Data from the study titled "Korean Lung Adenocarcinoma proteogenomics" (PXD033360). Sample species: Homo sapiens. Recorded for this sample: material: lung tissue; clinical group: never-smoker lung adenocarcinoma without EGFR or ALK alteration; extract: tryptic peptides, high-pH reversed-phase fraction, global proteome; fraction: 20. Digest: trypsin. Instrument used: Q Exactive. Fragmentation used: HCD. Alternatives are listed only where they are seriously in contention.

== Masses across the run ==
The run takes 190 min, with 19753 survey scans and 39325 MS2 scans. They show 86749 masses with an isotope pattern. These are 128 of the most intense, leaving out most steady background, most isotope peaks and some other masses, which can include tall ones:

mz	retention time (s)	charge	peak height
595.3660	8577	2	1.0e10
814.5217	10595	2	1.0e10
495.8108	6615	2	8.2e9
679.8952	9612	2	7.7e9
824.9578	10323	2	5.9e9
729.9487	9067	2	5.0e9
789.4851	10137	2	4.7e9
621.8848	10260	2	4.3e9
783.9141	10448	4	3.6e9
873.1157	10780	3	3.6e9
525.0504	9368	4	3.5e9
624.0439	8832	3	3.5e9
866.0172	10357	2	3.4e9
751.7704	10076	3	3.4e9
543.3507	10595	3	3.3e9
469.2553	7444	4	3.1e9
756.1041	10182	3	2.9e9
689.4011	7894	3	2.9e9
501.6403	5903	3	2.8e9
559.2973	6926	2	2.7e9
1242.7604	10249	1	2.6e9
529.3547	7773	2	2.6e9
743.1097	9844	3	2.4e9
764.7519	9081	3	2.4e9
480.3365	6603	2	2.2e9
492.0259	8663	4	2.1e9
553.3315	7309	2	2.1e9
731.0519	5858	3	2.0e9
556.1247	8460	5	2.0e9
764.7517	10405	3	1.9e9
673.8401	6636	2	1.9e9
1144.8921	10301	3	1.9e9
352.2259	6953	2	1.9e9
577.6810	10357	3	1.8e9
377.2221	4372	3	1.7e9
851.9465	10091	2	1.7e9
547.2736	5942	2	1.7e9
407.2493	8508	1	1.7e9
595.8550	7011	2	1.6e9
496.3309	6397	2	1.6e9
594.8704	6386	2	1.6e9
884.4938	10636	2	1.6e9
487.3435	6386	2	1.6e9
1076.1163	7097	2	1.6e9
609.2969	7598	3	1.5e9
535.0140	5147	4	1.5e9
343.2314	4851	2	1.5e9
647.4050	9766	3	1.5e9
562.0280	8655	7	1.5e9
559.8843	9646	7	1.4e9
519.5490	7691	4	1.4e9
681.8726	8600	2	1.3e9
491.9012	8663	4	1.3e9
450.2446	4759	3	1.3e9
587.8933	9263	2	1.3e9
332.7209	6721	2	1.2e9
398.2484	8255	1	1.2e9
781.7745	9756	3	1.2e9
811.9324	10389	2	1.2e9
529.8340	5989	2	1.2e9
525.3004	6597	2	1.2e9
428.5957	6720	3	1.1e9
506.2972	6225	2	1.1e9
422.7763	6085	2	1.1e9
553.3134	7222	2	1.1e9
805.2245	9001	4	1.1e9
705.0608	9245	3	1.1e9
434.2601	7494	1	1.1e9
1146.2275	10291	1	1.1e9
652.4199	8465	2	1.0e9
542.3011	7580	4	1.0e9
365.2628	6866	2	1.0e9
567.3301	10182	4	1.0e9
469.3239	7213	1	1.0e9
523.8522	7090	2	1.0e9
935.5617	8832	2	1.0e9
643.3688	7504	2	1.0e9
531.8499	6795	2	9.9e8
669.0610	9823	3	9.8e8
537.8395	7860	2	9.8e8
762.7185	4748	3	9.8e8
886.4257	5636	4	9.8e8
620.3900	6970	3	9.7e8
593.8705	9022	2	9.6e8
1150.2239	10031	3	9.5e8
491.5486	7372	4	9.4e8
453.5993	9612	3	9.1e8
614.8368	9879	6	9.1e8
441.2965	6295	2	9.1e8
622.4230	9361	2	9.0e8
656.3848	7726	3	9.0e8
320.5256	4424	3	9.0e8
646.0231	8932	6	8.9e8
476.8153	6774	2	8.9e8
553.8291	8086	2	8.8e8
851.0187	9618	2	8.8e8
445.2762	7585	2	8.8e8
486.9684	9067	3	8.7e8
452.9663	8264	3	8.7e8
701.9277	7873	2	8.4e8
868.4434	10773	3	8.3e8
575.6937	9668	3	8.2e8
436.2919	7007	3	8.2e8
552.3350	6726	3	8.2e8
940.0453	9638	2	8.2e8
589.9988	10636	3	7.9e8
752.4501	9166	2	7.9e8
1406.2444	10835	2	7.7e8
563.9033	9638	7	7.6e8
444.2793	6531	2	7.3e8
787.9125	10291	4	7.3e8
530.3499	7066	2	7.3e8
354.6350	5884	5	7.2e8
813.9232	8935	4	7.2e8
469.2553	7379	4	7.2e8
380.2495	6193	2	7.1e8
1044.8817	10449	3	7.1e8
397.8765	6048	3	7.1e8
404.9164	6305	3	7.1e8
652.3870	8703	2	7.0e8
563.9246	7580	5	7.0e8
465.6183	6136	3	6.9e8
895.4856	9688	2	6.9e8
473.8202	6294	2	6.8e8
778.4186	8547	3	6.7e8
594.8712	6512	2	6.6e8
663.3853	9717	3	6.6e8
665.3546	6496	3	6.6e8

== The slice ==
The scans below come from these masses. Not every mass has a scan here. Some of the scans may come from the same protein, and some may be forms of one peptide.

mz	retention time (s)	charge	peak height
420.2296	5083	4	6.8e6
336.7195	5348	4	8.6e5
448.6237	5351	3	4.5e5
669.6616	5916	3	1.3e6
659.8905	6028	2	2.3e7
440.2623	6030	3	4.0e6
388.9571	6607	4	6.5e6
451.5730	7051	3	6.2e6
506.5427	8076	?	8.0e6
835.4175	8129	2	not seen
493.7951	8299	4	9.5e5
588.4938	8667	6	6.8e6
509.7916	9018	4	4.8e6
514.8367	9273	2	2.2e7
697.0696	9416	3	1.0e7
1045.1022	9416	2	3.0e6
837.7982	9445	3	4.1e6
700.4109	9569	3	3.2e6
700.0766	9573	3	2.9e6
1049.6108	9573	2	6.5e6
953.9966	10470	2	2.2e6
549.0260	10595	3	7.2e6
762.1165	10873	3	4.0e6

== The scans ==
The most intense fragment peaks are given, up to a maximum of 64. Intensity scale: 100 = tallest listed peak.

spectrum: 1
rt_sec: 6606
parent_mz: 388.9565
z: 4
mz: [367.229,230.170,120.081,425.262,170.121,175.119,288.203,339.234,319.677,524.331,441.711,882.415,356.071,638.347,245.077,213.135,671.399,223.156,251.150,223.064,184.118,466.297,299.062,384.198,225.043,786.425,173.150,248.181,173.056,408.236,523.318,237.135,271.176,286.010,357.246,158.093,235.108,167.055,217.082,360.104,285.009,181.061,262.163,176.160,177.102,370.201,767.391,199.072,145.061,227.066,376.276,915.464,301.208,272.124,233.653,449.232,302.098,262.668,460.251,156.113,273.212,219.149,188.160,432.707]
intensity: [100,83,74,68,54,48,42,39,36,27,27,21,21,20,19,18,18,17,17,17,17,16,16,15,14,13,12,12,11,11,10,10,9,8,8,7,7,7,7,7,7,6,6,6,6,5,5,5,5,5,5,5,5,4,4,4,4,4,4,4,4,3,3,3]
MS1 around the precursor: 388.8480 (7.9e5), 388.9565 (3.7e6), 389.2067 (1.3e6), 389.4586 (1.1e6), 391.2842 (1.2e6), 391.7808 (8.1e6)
Best hit: (tmt)-HVGDEDFVHLR
Confidence in the match: 0.99
From: Cystatin-B (CSTB, P04080)
Marked peaks: imm F at 120.081, GD-CO internal at 145.061, y1-NH3 at 158.093, GD internal at 173.056, y1 at 175.119, b1^2+ at 184.118, y3^2+ at 213.135, DE-CO internal at 217.082, HL-CO internal at 223.156, DE-H2O internal at 227.066, whole tag at 230.170, b2^2+ at 233.653, VH internal at 237.135, DE internal at 245.077, HL internal at 251.150, b3^2+ at 262.163, y4^2+ at 262.668, y2-NH3 at 271.176, VGD internal at 272.124, y2 at 288.203, GDE internal at 302.098, b4^2+ at 319.677, a1 at 339.234, DED internal at 360.104, b1 at 367.229, b5^2+ at 384.198, y3-NH3 at 408.236, y3 at 425.262, b6-H2O^2+ at 432.707, b6^2+ at 441.711, y7-H2O^2+ at 449.232, b2 at 466.297, b3 at 523.318, y4 at 524.331, b4 at 638.347, y5 at 671.399, b5 at 767.391, y6 at 786.425, b6 at 882.415, y7 at 915.464

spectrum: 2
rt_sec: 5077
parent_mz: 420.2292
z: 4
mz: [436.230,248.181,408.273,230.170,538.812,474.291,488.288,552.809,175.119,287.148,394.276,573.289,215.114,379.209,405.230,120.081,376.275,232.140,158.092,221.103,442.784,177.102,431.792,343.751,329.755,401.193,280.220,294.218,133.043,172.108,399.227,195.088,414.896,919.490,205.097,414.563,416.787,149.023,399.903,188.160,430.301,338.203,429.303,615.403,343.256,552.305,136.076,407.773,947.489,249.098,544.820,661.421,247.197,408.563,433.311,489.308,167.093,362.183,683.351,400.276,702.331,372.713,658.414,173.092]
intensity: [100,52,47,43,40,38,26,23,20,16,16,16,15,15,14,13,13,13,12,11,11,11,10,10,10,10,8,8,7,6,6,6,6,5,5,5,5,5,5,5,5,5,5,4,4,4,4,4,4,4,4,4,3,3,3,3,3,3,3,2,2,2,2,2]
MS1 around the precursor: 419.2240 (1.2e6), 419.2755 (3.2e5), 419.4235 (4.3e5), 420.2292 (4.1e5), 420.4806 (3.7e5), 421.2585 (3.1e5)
Best hit: (tmt)-K(tmt)VEC(cam)EHGFGR via the M+1 peak
Confidence in the match: 0.99
From: Lymphocyte antigen 75 (LY75, O60449)
Marked peaks: imm F at 120.081, imm C(cam) at 133.043, y1-NH3 at 158.092, HG-CO internal at 167.093, y1 at 175.119, GF-CO internal at 177.102, HG internal at 195.088, GF internal at 205.097, y2-NH3 at 215.114, whole tag at 230.170, y2 at 232.140, y5^2+ at 287.148, b1^2+ at 294.218, b2^2+ at 343.751, y3-NH3 at 362.183, y3 at 379.209, b3^2+ at 408.273, b6^3+ at 414.563, b6^3+ M+1 at 414.896, y4 at 436.230, b4^2+ at 488.288, b5^2+ at 552.809, y5 at 573.289, y6 at 702.331

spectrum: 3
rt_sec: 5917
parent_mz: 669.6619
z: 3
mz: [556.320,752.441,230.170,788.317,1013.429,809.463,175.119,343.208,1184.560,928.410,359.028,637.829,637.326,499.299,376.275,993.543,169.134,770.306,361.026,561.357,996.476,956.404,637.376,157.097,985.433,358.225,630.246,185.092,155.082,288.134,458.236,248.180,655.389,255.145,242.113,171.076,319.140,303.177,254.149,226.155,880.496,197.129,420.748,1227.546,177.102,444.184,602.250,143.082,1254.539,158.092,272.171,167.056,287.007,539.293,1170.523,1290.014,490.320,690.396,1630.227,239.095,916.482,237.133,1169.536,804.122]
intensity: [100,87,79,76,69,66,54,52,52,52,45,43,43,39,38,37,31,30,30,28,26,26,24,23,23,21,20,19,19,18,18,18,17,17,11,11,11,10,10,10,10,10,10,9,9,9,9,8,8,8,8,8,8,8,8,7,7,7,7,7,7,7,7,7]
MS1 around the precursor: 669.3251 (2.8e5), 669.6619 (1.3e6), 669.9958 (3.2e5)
Best hit: no peptide assigned

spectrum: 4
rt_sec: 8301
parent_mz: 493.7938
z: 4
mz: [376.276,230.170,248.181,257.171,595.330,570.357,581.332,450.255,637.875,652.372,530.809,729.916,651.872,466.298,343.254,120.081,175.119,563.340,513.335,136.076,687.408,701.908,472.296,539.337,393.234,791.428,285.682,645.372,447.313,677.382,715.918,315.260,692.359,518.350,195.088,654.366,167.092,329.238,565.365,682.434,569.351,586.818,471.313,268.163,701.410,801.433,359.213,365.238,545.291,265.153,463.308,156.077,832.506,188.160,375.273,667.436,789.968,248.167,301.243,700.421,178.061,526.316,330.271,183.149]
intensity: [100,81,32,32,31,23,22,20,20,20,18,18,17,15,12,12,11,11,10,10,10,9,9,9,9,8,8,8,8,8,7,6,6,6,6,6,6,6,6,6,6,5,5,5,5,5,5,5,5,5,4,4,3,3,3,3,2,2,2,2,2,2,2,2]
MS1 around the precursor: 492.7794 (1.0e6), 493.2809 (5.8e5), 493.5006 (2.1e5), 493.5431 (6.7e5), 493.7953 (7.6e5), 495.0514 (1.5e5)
Best hit: (tmt)-YGINNIRELVGHK(tmt) via the M+1 peak
Confidence in the match: 0.99
From: Phenylalanine--tRNA ligase alpha subunit (FARSA, Q9Y285)
Marked peaks: imm Y at 136.076, GH-CO internal at 167.092, GH internal at 195.088, whole tag at 230.170, y2^2+ at 257.171, y3^2+ at 285.682, a1 at 365.238, y1 at 376.276, b1 at 393.234, b2 at 450.255, y2 at 513.335, b7^2+ at 530.809, b3 at 563.340, y3 at 570.357, b8-NH3^2+ at 586.818, b8^2+ at 595.330, b9^2+ at 651.872, b9^2+ M+1 at 652.372, b4 at 677.382, b10^2+ at 701.410, b10^2+ M+1 at 701.908, b11^2+ at 729.916, y12^2+ at 789.968, b5 at 791.428

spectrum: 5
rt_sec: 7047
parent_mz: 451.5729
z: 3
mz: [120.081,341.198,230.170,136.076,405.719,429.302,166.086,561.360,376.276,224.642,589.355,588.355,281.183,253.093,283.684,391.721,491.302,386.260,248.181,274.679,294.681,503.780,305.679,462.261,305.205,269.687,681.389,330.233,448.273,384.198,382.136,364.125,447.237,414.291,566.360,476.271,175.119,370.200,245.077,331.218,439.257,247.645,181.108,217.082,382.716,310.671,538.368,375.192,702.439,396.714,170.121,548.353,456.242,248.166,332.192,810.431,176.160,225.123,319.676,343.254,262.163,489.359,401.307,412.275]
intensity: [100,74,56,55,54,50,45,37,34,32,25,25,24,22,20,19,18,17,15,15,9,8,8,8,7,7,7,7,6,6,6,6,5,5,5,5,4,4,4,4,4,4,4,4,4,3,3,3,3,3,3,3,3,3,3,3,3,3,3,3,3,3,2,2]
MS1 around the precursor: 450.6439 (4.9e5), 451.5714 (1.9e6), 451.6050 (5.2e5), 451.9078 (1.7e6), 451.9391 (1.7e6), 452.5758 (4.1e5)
Best hit: AK(tmt)HDELTYF
Confidence in the match: 0.98
From: Cystatin-B (CSTB, P04080)
Marked peaks: imm F at 120.081, imm Y at 136.076, y1 at 166.086, DE-CO internal at 217.082, whole tag at 230.170, DE internal at 245.077, HD internal at 253.093, b3-H2O^2+ at 274.679, b3^2+ at 283.684, b4-H2O^2+ at 332.192, b4^2+ at 341.198, HDE-H2O internal at 364.125, HDE internal at 382.136, b5-H2O^2+ at 396.714, a2 at 401.307, b5^2+ at 405.719, b2-NH3 at 412.275, b2 at 429.302, b6^2+ at 462.261, b7-H2O^2+ at 503.780, a3 at 538.368, b3-H2O at 548.353, b3 at 566.360, b4 at 681.389, b5 at 810.431

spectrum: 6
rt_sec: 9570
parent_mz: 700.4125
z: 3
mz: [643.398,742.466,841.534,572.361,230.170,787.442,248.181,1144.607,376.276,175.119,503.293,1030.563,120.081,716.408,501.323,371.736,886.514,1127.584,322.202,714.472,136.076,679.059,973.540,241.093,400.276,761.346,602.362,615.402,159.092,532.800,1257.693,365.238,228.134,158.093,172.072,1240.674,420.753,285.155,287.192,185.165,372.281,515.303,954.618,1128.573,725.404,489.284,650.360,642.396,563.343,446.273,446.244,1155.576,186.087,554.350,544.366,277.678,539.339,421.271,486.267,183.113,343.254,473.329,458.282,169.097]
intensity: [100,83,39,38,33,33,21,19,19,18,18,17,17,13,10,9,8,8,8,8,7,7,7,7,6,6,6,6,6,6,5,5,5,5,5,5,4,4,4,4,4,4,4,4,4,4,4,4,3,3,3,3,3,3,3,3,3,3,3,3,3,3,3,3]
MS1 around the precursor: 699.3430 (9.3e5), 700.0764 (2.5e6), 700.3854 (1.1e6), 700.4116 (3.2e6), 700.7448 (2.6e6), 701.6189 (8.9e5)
Best hit: (tmt)-GITAAVVINGSVANVGGTLR via the M+1 peak
Confidence in the match: 0.99
From: Acyl-coenzyme A thioesterase 1 (ACOT1, Q86TX2)
Marked peaks: y1-NH3 at 158.093, NG internal at 172.072, y1 at 175.119, AN internal at 186.087, IN internal at 228.134, whole tag at 230.170, ING internal at 285.155, b1 at 287.192, a2 at 372.281, b2 at 400.276, y4 at 446.273, a3 at 473.329, y5-NH3 at 486.267, b3 at 501.323, y5 at 503.293, a4 at 544.366, b4-H2O at 554.350, b4 at 572.361, y6 at 602.362, a5 at 615.402, b5 at 643.398, a6 at 714.472, y7 at 716.408, b6 at 742.466, y8 at 787.442, b7 at 841.534, y9 at 886.514, b8 at 954.618, y10 at 973.540, y11 at 1030.563, y12-NH3 at 1127.584, y12 at 1144.607, y13-NH3 at 1240.674, y13 at 1257.693

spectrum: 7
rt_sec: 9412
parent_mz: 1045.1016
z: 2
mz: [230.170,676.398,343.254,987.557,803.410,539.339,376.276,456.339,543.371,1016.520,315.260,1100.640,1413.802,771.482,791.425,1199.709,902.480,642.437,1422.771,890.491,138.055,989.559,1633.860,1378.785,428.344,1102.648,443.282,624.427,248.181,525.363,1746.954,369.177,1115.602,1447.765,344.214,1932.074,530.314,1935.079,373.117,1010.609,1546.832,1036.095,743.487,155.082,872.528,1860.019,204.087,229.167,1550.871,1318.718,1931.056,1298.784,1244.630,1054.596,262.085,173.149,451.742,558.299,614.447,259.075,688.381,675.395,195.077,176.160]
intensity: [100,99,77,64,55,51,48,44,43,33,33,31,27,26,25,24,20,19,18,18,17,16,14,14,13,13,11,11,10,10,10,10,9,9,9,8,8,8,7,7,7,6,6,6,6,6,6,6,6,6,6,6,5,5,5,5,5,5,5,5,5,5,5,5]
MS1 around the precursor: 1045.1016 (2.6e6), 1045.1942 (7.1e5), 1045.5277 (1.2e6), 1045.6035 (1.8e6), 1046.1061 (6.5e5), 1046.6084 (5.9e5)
Best hit: (tmt)-LISVETDIVVDHYK(tmt)
Confidence in the match: 0.99
From: Heat shock protein 75 kDa, mitochondrial (TRAP1, Q12931)
Marked peaks: whole tag at 230.170, a1 at 315.260, b1 at 343.254, y1 at 376.276, a2 at 428.344, b2 at 456.339, b3-H2O at 525.363, y2 at 539.339, b3 at 543.371, a4 at 614.447, b4-H2O at 624.427, b4 at 642.437, y3 at 676.398, a5 at 743.487, b5 at 771.482, y4 at 791.425, b6 at 872.528, y5 at 890.491, b7 at 987.557, y6 at 989.559, precursor-H2O^2+ at 1036.095, b8 at 1100.640, y7 at 1102.648, b9 at 1199.709, b10 at 1298.784, y9 at 1318.718, b11 at 1413.802, y10 at 1447.765, y11 at 1546.832, b12 at 1550.871, y12 at 1633.860, y13 at 1746.954

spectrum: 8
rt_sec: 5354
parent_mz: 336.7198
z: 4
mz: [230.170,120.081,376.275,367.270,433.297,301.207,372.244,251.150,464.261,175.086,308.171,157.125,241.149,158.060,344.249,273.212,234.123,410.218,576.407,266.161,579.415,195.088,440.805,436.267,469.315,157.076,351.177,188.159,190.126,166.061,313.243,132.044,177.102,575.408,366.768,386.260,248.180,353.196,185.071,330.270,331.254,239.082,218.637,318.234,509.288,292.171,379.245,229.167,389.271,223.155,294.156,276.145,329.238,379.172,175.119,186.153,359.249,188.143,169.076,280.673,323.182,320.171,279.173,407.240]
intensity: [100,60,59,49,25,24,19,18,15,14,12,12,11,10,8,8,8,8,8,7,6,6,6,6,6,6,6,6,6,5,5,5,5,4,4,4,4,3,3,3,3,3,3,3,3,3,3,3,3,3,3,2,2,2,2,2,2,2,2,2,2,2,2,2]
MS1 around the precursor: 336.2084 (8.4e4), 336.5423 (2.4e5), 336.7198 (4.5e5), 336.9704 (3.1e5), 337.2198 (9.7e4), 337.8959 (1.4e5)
Best hit: IHGVGFK(tmt)K(tmt)
Confidence in the match: 0.99
From: Large ribosomal subunit protein eL31 (RPL31, P62899)
Marked peaks: imm F at 120.081, a2 at 223.155, whole tag at 230.170, b2 at 251.150, HGV internal at 294.156, b3 at 308.171, HGVG internal at 351.177, y1-NH3 at 359.249, y2^2+ at 367.270, y1 at 376.275, a4 at 379.245, b4 at 407.240, a5 at 436.267, y3^2+ at 440.805, b5 at 464.261, y4^2+ at 469.315

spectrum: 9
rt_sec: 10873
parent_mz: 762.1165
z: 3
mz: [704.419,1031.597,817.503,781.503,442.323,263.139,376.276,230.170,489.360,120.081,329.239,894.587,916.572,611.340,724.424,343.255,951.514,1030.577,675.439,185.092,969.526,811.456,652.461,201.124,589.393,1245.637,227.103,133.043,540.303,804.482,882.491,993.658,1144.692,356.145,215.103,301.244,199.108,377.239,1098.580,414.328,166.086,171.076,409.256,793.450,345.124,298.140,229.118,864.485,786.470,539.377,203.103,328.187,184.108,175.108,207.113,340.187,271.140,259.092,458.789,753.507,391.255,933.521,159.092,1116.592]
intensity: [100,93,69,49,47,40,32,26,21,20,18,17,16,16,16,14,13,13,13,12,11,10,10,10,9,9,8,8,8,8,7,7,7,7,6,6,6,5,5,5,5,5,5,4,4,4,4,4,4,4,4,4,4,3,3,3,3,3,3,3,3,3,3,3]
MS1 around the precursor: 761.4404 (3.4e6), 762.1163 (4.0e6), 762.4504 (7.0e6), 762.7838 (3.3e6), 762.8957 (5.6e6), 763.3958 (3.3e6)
Best hit: (tmt)-LVPLEIVFNPEEWIK(tmt)
Confidence in the match: 0.99
From: Protein O-mannosyl-transferase TMEM260 (TMEM260, Q9NX78)
Marked peaks: imm F at 120.081, imm W at 159.092, whole tag at 230.170, PLE internal at 340.187, b1 at 343.255, PEE internal at 356.145, y1 at 376.276, a2 at 414.328, b2 at 442.323, y2 at 489.360, b3 at 539.377, b4 at 652.461, y3 at 675.439, a5 at 753.507, b5 at 781.503, y4-H2O at 786.470, y4 at 804.482, y12-H2O^2+ at 864.485, b6 at 894.587, y5 at 933.521, b7 at 993.658, y6 at 1030.577

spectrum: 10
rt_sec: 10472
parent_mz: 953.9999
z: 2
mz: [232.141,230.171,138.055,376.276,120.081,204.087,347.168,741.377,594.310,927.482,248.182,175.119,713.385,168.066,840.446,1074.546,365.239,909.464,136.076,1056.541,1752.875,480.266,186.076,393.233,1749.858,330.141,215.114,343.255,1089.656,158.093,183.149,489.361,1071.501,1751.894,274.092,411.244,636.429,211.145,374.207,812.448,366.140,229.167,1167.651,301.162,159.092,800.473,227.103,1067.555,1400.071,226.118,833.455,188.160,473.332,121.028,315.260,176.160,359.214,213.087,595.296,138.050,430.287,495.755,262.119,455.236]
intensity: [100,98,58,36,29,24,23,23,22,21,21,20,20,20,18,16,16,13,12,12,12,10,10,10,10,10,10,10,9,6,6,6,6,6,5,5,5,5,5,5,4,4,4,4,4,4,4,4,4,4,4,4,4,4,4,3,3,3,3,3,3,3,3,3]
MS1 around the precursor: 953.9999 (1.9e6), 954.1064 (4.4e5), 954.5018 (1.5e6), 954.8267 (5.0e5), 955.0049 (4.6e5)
Best hit: (tmt)-YSNFVSFPLYLN(deam)GR
Confidence in the match: 0.99
From: Heat shock protein 75 kDa, mitochondrial (TRAP1, Q12931)
Marked peaks: imm F at 120.081, imm Y at 136.076, y1-NH3 at 158.093, y1 at 175.119, PL-CO internal at 183.149, PL internal at 211.145, y2-NH3 at 215.114, whole tag at 230.171, y2 at 232.141, NF internal at 262.119, y3-NH3 at 330.141, y3 at 347.168, a1 at 365.239, PLY internal at 374.207, b1 at 393.233, b2 at 480.266, b3 at 594.310, a4 at 713.385, b4 at 741.377, a5 at 812.448, y7 at 833.455, b5 at 840.446, b6-H2O at 909.464, b6 at 927.482, b7-H2O at 1056.541, y9 at 1067.555, b7 at 1074.546

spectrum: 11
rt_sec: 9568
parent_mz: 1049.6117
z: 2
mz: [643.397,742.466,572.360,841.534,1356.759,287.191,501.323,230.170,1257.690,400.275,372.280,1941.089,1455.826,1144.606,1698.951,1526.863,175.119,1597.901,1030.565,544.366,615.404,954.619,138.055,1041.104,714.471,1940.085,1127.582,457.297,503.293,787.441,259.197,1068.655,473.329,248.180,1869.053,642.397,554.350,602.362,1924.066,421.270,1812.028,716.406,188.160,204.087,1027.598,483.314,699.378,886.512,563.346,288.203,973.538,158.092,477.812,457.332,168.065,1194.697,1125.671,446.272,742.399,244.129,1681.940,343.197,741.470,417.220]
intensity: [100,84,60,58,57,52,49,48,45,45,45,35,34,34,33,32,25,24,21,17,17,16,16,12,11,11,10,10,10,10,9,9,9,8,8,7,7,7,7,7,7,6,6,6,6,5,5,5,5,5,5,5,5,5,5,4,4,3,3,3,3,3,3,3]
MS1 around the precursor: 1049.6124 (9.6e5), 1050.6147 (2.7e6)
Best hit: (tmt)-GITAAVVINGSVANVGGTLR
Confidence in the match: 0.99
From: Acyl-coenzyme A thioesterase 1 (ACOT1, Q86TX2)
Marked peaks: y1-NH3 at 158.092, y1 at 175.119, whole tag at 230.170, TAA internal at 244.129, a1 at 259.197, b1 at 287.191, y2 at 288.203, TAAV internal at 343.197, a2 at 372.280, b2 at 400.275, y4 at 446.272, a3 at 473.329, b3-H2O at 483.314, b3 at 501.323, y5 at 503.293, a4 at 544.366, b4-H2O at 554.350, b4 at 572.360, y6 at 602.362, a5 at 615.404, b5 at 643.397, y7-NH3 at 699.378, a6 at 714.471, y7 at 716.406, b6 at 742.466, y8 at 787.441, b7 at 841.534, y9 at 886.512, b8 at 954.619, y10 at 973.538, y11 at 1030.565, precursor-NH3^2+ at 1041.104, b9 at 1068.655, y12-NH3 at 1127.582, y12 at 1144.606, b11-H2O at 1194.697, y13 at 1257.690, y14 at 1356.759, y15 at 1455.826, y16 at 1526.863, y17 at 1597.901, y18 at 1698.951, y19 at 1812.028

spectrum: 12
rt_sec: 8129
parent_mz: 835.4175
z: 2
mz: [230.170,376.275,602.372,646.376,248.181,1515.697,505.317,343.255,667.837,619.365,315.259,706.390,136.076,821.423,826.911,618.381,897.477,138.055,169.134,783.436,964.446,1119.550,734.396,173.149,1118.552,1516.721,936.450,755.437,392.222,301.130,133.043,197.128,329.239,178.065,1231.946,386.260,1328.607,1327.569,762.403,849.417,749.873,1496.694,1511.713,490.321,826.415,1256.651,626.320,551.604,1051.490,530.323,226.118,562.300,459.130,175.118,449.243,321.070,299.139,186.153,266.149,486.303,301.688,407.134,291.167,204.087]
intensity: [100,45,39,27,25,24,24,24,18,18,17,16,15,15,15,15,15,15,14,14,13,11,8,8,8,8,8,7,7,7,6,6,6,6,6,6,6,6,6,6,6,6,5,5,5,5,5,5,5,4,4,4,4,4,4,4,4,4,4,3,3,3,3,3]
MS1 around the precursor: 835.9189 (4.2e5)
Best hit: (tmt)-LFEDDDSNEK(tmt)
Confidence in the match: 0.99
From: 17S U2 SnRNP complex component HTATSF1 (HTATSF1, O43719)
Marked peaks: whole tag at 230.170, a1 at 315.259, b1 at 343.255, y1 at 376.275, b2 at 490.321, y2 at 505.317, b3 at 619.365, y4 at 706.390, b4 at 734.396, y5 at 821.423, precursor-H2O^2+ at 826.415, precursor-NH3^2+ at 826.911, b5 at 849.417, y6 at 936.450, b6 at 964.446, b7 at 1051.490, y9 at 1327.569

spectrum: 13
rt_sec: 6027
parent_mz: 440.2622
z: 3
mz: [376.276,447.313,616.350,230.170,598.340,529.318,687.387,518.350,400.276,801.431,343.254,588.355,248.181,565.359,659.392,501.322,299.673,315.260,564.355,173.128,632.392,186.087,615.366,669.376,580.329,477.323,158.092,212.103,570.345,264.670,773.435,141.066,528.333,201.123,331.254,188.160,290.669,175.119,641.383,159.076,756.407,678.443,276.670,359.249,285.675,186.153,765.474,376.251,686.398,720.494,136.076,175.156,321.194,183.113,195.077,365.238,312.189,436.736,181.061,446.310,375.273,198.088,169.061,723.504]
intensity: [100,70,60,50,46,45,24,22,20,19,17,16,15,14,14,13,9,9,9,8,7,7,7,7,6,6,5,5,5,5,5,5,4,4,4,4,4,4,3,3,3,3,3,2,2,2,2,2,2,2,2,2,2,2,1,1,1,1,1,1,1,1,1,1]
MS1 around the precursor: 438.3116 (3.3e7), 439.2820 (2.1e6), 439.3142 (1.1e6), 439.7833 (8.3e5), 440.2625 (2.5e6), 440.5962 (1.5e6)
Best hit: (tmt)-LGESANAAK(tmt)
Confidence in the match: 0.99
From: Sideroflexin-1 (SFXN1, Q9H9B4)
Marked peaks: SA-H2O internal at 141.066, AN-CO internal at 158.092, SA internal at 159.076, AN internal at 186.087, whole tag at 230.170, a1 at 315.260, b1 at 343.254, y1-NH3 at 359.249, y1 at 376.276, b2 at 400.276, y2 at 447.313, a3 at 501.322, y3 at 518.350, b3 at 529.318, a4 at 588.355, b4-H2O at 598.340, y4-NH3 at 615.366, b4 at 616.350, y4 at 632.392, a5 at 659.392, b5-H2O at 669.376, y5-NH3 at 686.398, b5 at 687.387, y6-NH3 at 773.435, b6 at 801.431

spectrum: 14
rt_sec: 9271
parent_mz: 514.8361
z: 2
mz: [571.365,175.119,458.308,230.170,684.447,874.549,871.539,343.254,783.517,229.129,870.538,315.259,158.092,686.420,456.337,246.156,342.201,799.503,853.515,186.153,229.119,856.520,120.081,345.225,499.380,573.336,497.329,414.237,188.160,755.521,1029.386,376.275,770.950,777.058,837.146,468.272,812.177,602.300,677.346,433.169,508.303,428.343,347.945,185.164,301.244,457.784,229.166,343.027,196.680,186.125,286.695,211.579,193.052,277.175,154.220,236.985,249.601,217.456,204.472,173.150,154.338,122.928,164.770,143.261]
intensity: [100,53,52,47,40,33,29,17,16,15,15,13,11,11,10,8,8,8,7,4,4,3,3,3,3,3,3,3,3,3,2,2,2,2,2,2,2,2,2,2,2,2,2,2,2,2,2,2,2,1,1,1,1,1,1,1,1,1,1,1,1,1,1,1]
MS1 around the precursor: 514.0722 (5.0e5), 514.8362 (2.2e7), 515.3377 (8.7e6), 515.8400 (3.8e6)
Best hit: (tmt)-LLDIVAR
Confidence in the match: 0.99
From: Heat shock protein 75 kDa, mitochondrial (TRAP1, Q12931)
Marked peaks: y1-NH3 at 158.092, y1 at 175.119, LD internal at 229.119, y2-NH3 at 229.129, whole tag at 230.170, y2 at 246.156, a1 at 315.259, LDI internal at 342.201, b1 at 343.254, y3 at 345.225, a2 at 428.343, b2 at 456.337, y4 at 458.308, b3 at 571.365, y5 at 573.336, b4 at 684.447, y6 at 686.420, a5 at 755.521, b5 at 783.517

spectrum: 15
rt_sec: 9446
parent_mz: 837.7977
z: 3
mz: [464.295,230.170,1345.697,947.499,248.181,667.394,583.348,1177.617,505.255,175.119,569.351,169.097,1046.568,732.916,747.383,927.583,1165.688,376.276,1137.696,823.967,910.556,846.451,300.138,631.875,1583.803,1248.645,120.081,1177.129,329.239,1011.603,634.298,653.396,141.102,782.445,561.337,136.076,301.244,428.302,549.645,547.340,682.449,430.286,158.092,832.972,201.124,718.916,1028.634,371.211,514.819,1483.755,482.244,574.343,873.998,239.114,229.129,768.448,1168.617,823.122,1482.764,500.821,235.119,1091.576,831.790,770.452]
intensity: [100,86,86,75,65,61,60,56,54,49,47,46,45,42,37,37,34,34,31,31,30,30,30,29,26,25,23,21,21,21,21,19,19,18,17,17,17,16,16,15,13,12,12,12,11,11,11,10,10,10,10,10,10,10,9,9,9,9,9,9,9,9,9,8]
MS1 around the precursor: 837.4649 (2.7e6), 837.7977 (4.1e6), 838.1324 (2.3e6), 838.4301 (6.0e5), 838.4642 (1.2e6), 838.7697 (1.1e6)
Best hit: (tmt)-VTLRLDTHPAMVTVLEMGAAR via the M+1 peak
Confidence in the match: 0.99
From: Heat shock protein 75 kDa, mitochondrial (TRAP1, Q12931)
Marked peaks: PA-CO internal at 141.102, y1-NH3 at 158.092, PA internal at 169.097, y1 at 175.119, VT internal at 201.124, y2-NH3 at 229.129, whole tag at 230.170, HP internal at 235.119, TH internal at 239.114, PAM internal at 300.138, a1 at 301.244, b1 at 329.239, b2 at 430.286, b6^2+ at 464.295, y5 at 505.255, b7^2+ at 514.819, b8-H2O^2+ at 574.343, b8^2+ at 583.348, b9^2+ at 631.875, y6 at 634.298, b10^2+ at 667.394, b4-NH3 at 682.449, b11^2+ at 732.916, y7 at 747.383, b12^2+ at 782.445, b13-H2O^2+ at 823.967, precursor-NH3^3+ at 831.790, b13^2+ at 832.972, y8 at 846.451, b14-NH3^2+ at 873.998, b6-NH3 at 910.556, b6 at 927.583, y9 at 947.499, b7-NH3 at 1011.603, b7 at 1028.634, y10 at 1046.568, y20^2+ at 1091.576, a8 at 1137.696, b8 at 1165.688, y11 at 1177.617, y12 at 1248.645, y13 at 1345.697, y14 at 1482.764, y14 M+1 at 1483.755, y15 at 1583.803

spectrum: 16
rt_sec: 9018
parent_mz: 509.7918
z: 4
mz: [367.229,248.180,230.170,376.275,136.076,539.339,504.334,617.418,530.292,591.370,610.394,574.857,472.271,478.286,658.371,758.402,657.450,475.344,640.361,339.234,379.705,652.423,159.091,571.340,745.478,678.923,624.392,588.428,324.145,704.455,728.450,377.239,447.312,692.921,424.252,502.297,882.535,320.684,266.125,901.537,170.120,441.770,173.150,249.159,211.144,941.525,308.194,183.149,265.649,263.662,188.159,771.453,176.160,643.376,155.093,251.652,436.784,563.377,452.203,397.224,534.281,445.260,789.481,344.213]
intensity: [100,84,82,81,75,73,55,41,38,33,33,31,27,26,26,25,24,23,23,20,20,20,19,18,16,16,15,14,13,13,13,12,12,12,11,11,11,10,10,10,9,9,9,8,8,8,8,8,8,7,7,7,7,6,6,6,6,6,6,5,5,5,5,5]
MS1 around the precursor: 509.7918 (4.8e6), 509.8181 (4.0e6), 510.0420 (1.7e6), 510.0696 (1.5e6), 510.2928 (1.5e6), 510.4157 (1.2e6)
Best hit: (tmt)-HYLDPLWHQLGAK(tmt)
Confidence in the match: 0.99
From: DNA repair endonuclease XPF (ERCC4, Q92889)
Marked peaks: imm Y at 136.076, imm W at 159.091, PL-CO internal at 183.149, PL internal at 211.144, whole tag at 230.170, b2^2+ at 265.649, HQ internal at 266.125, WH internal at 324.145, a1 at 339.234, b1 at 367.229, y1 at 376.275, b4^2+ at 379.705, PLW internal at 397.224, y6^2+ at 441.770, y2 at 447.312, WHQ internal at 452.203, a2 at 502.297, y3 at 504.334, b2 at 530.292, PLWH internal at 534.281, y4 at 617.418, b3 at 643.376, y5-NH3 at 728.450, y5 at 745.478, b4 at 758.402, y6 at 882.535

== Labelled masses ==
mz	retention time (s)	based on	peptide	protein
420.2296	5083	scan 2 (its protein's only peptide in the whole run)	(tmt)-K(tmt)VEC(cam)EHGFGR via the M+1 peak	LY75 (rests on one peptide)
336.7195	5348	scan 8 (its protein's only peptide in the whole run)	IHGVGFK(tmt)K(tmt)	RPL31 (rests on one peptide)
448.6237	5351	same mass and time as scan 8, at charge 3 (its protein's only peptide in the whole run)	IHGVGFK(tmt)K(tmt)	RPL31 (rests on one peptide)
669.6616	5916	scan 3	unlabelled	-
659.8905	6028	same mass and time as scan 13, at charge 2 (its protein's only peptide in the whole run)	(tmt)-LGESANAAK(tmt)	SFXN1 (rests on one peptide)
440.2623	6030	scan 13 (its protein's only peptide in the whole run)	(tmt)-LGESANAAK(tmt)	SFXN1 (rests on one peptide)
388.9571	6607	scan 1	(tmt)-HVGDEDFVHLR	CSTB
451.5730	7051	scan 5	AK(tmt)HDELTYF	CSTB
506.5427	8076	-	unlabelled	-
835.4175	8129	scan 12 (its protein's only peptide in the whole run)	(tmt)-LFEDDDSNEK(tmt)	HTATSF1 (rests on one peptide)
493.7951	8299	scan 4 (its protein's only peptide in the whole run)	(tmt)-YGINNIRELVGHK(tmt) via the M+1 peak	FARSA (rests on one peptide)
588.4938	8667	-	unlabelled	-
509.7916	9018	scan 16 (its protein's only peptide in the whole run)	(tmt)-HYLDPLWHQLGAK(tmt)	ERCC4 (rests on one peptide)
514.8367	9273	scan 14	(tmt)-LLDIVAR	TRAP1
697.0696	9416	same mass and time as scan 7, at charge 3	(tmt)-LISVETDIVVDHYK(tmt)	TRAP1
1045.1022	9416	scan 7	(tmt)-LISVETDIVVDHYK(tmt)	TRAP1
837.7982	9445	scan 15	(tmt)-VTLRLDTHPAMVTVLEMGAAR via the M+1 peak	TRAP1
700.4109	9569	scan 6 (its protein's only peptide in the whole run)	(tmt)-GITAAVVINGSVANVGGTLR via the M+1 peak	ACOT1 (rests on one peptide)
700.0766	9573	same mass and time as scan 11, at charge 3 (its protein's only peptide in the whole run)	(tmt)-GITAAVVINGSVANVGGTLR	ACOT1 (rests on one peptide)
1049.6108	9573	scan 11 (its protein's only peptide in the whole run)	(tmt)-GITAAVVINGSVANVGGTLR	ACOT1 (rests on one peptide)
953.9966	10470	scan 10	(tmt)-YSNFVSFPLYLN(deam)GR	TRAP1
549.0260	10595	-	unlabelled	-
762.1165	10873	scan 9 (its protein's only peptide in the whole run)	(tmt)-LVPLEIVFNPEEWIK(tmt)	TMEM260 (rests on one peptide)

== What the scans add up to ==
- Scans 1 and 5: 2 peptides of Cystatin-B (CSTB, P04080). These scans cover residues 58-68 and 90-98 of its 98 residues.
- Scans 7, 10, 14 and 15: 4 peptides of Heat shock protein 75 kDa, mitochondrial (TRAP1, Q12931). These scans cover residues 97-103, 277-290, 547-560 and 599-619 of its 704 residues.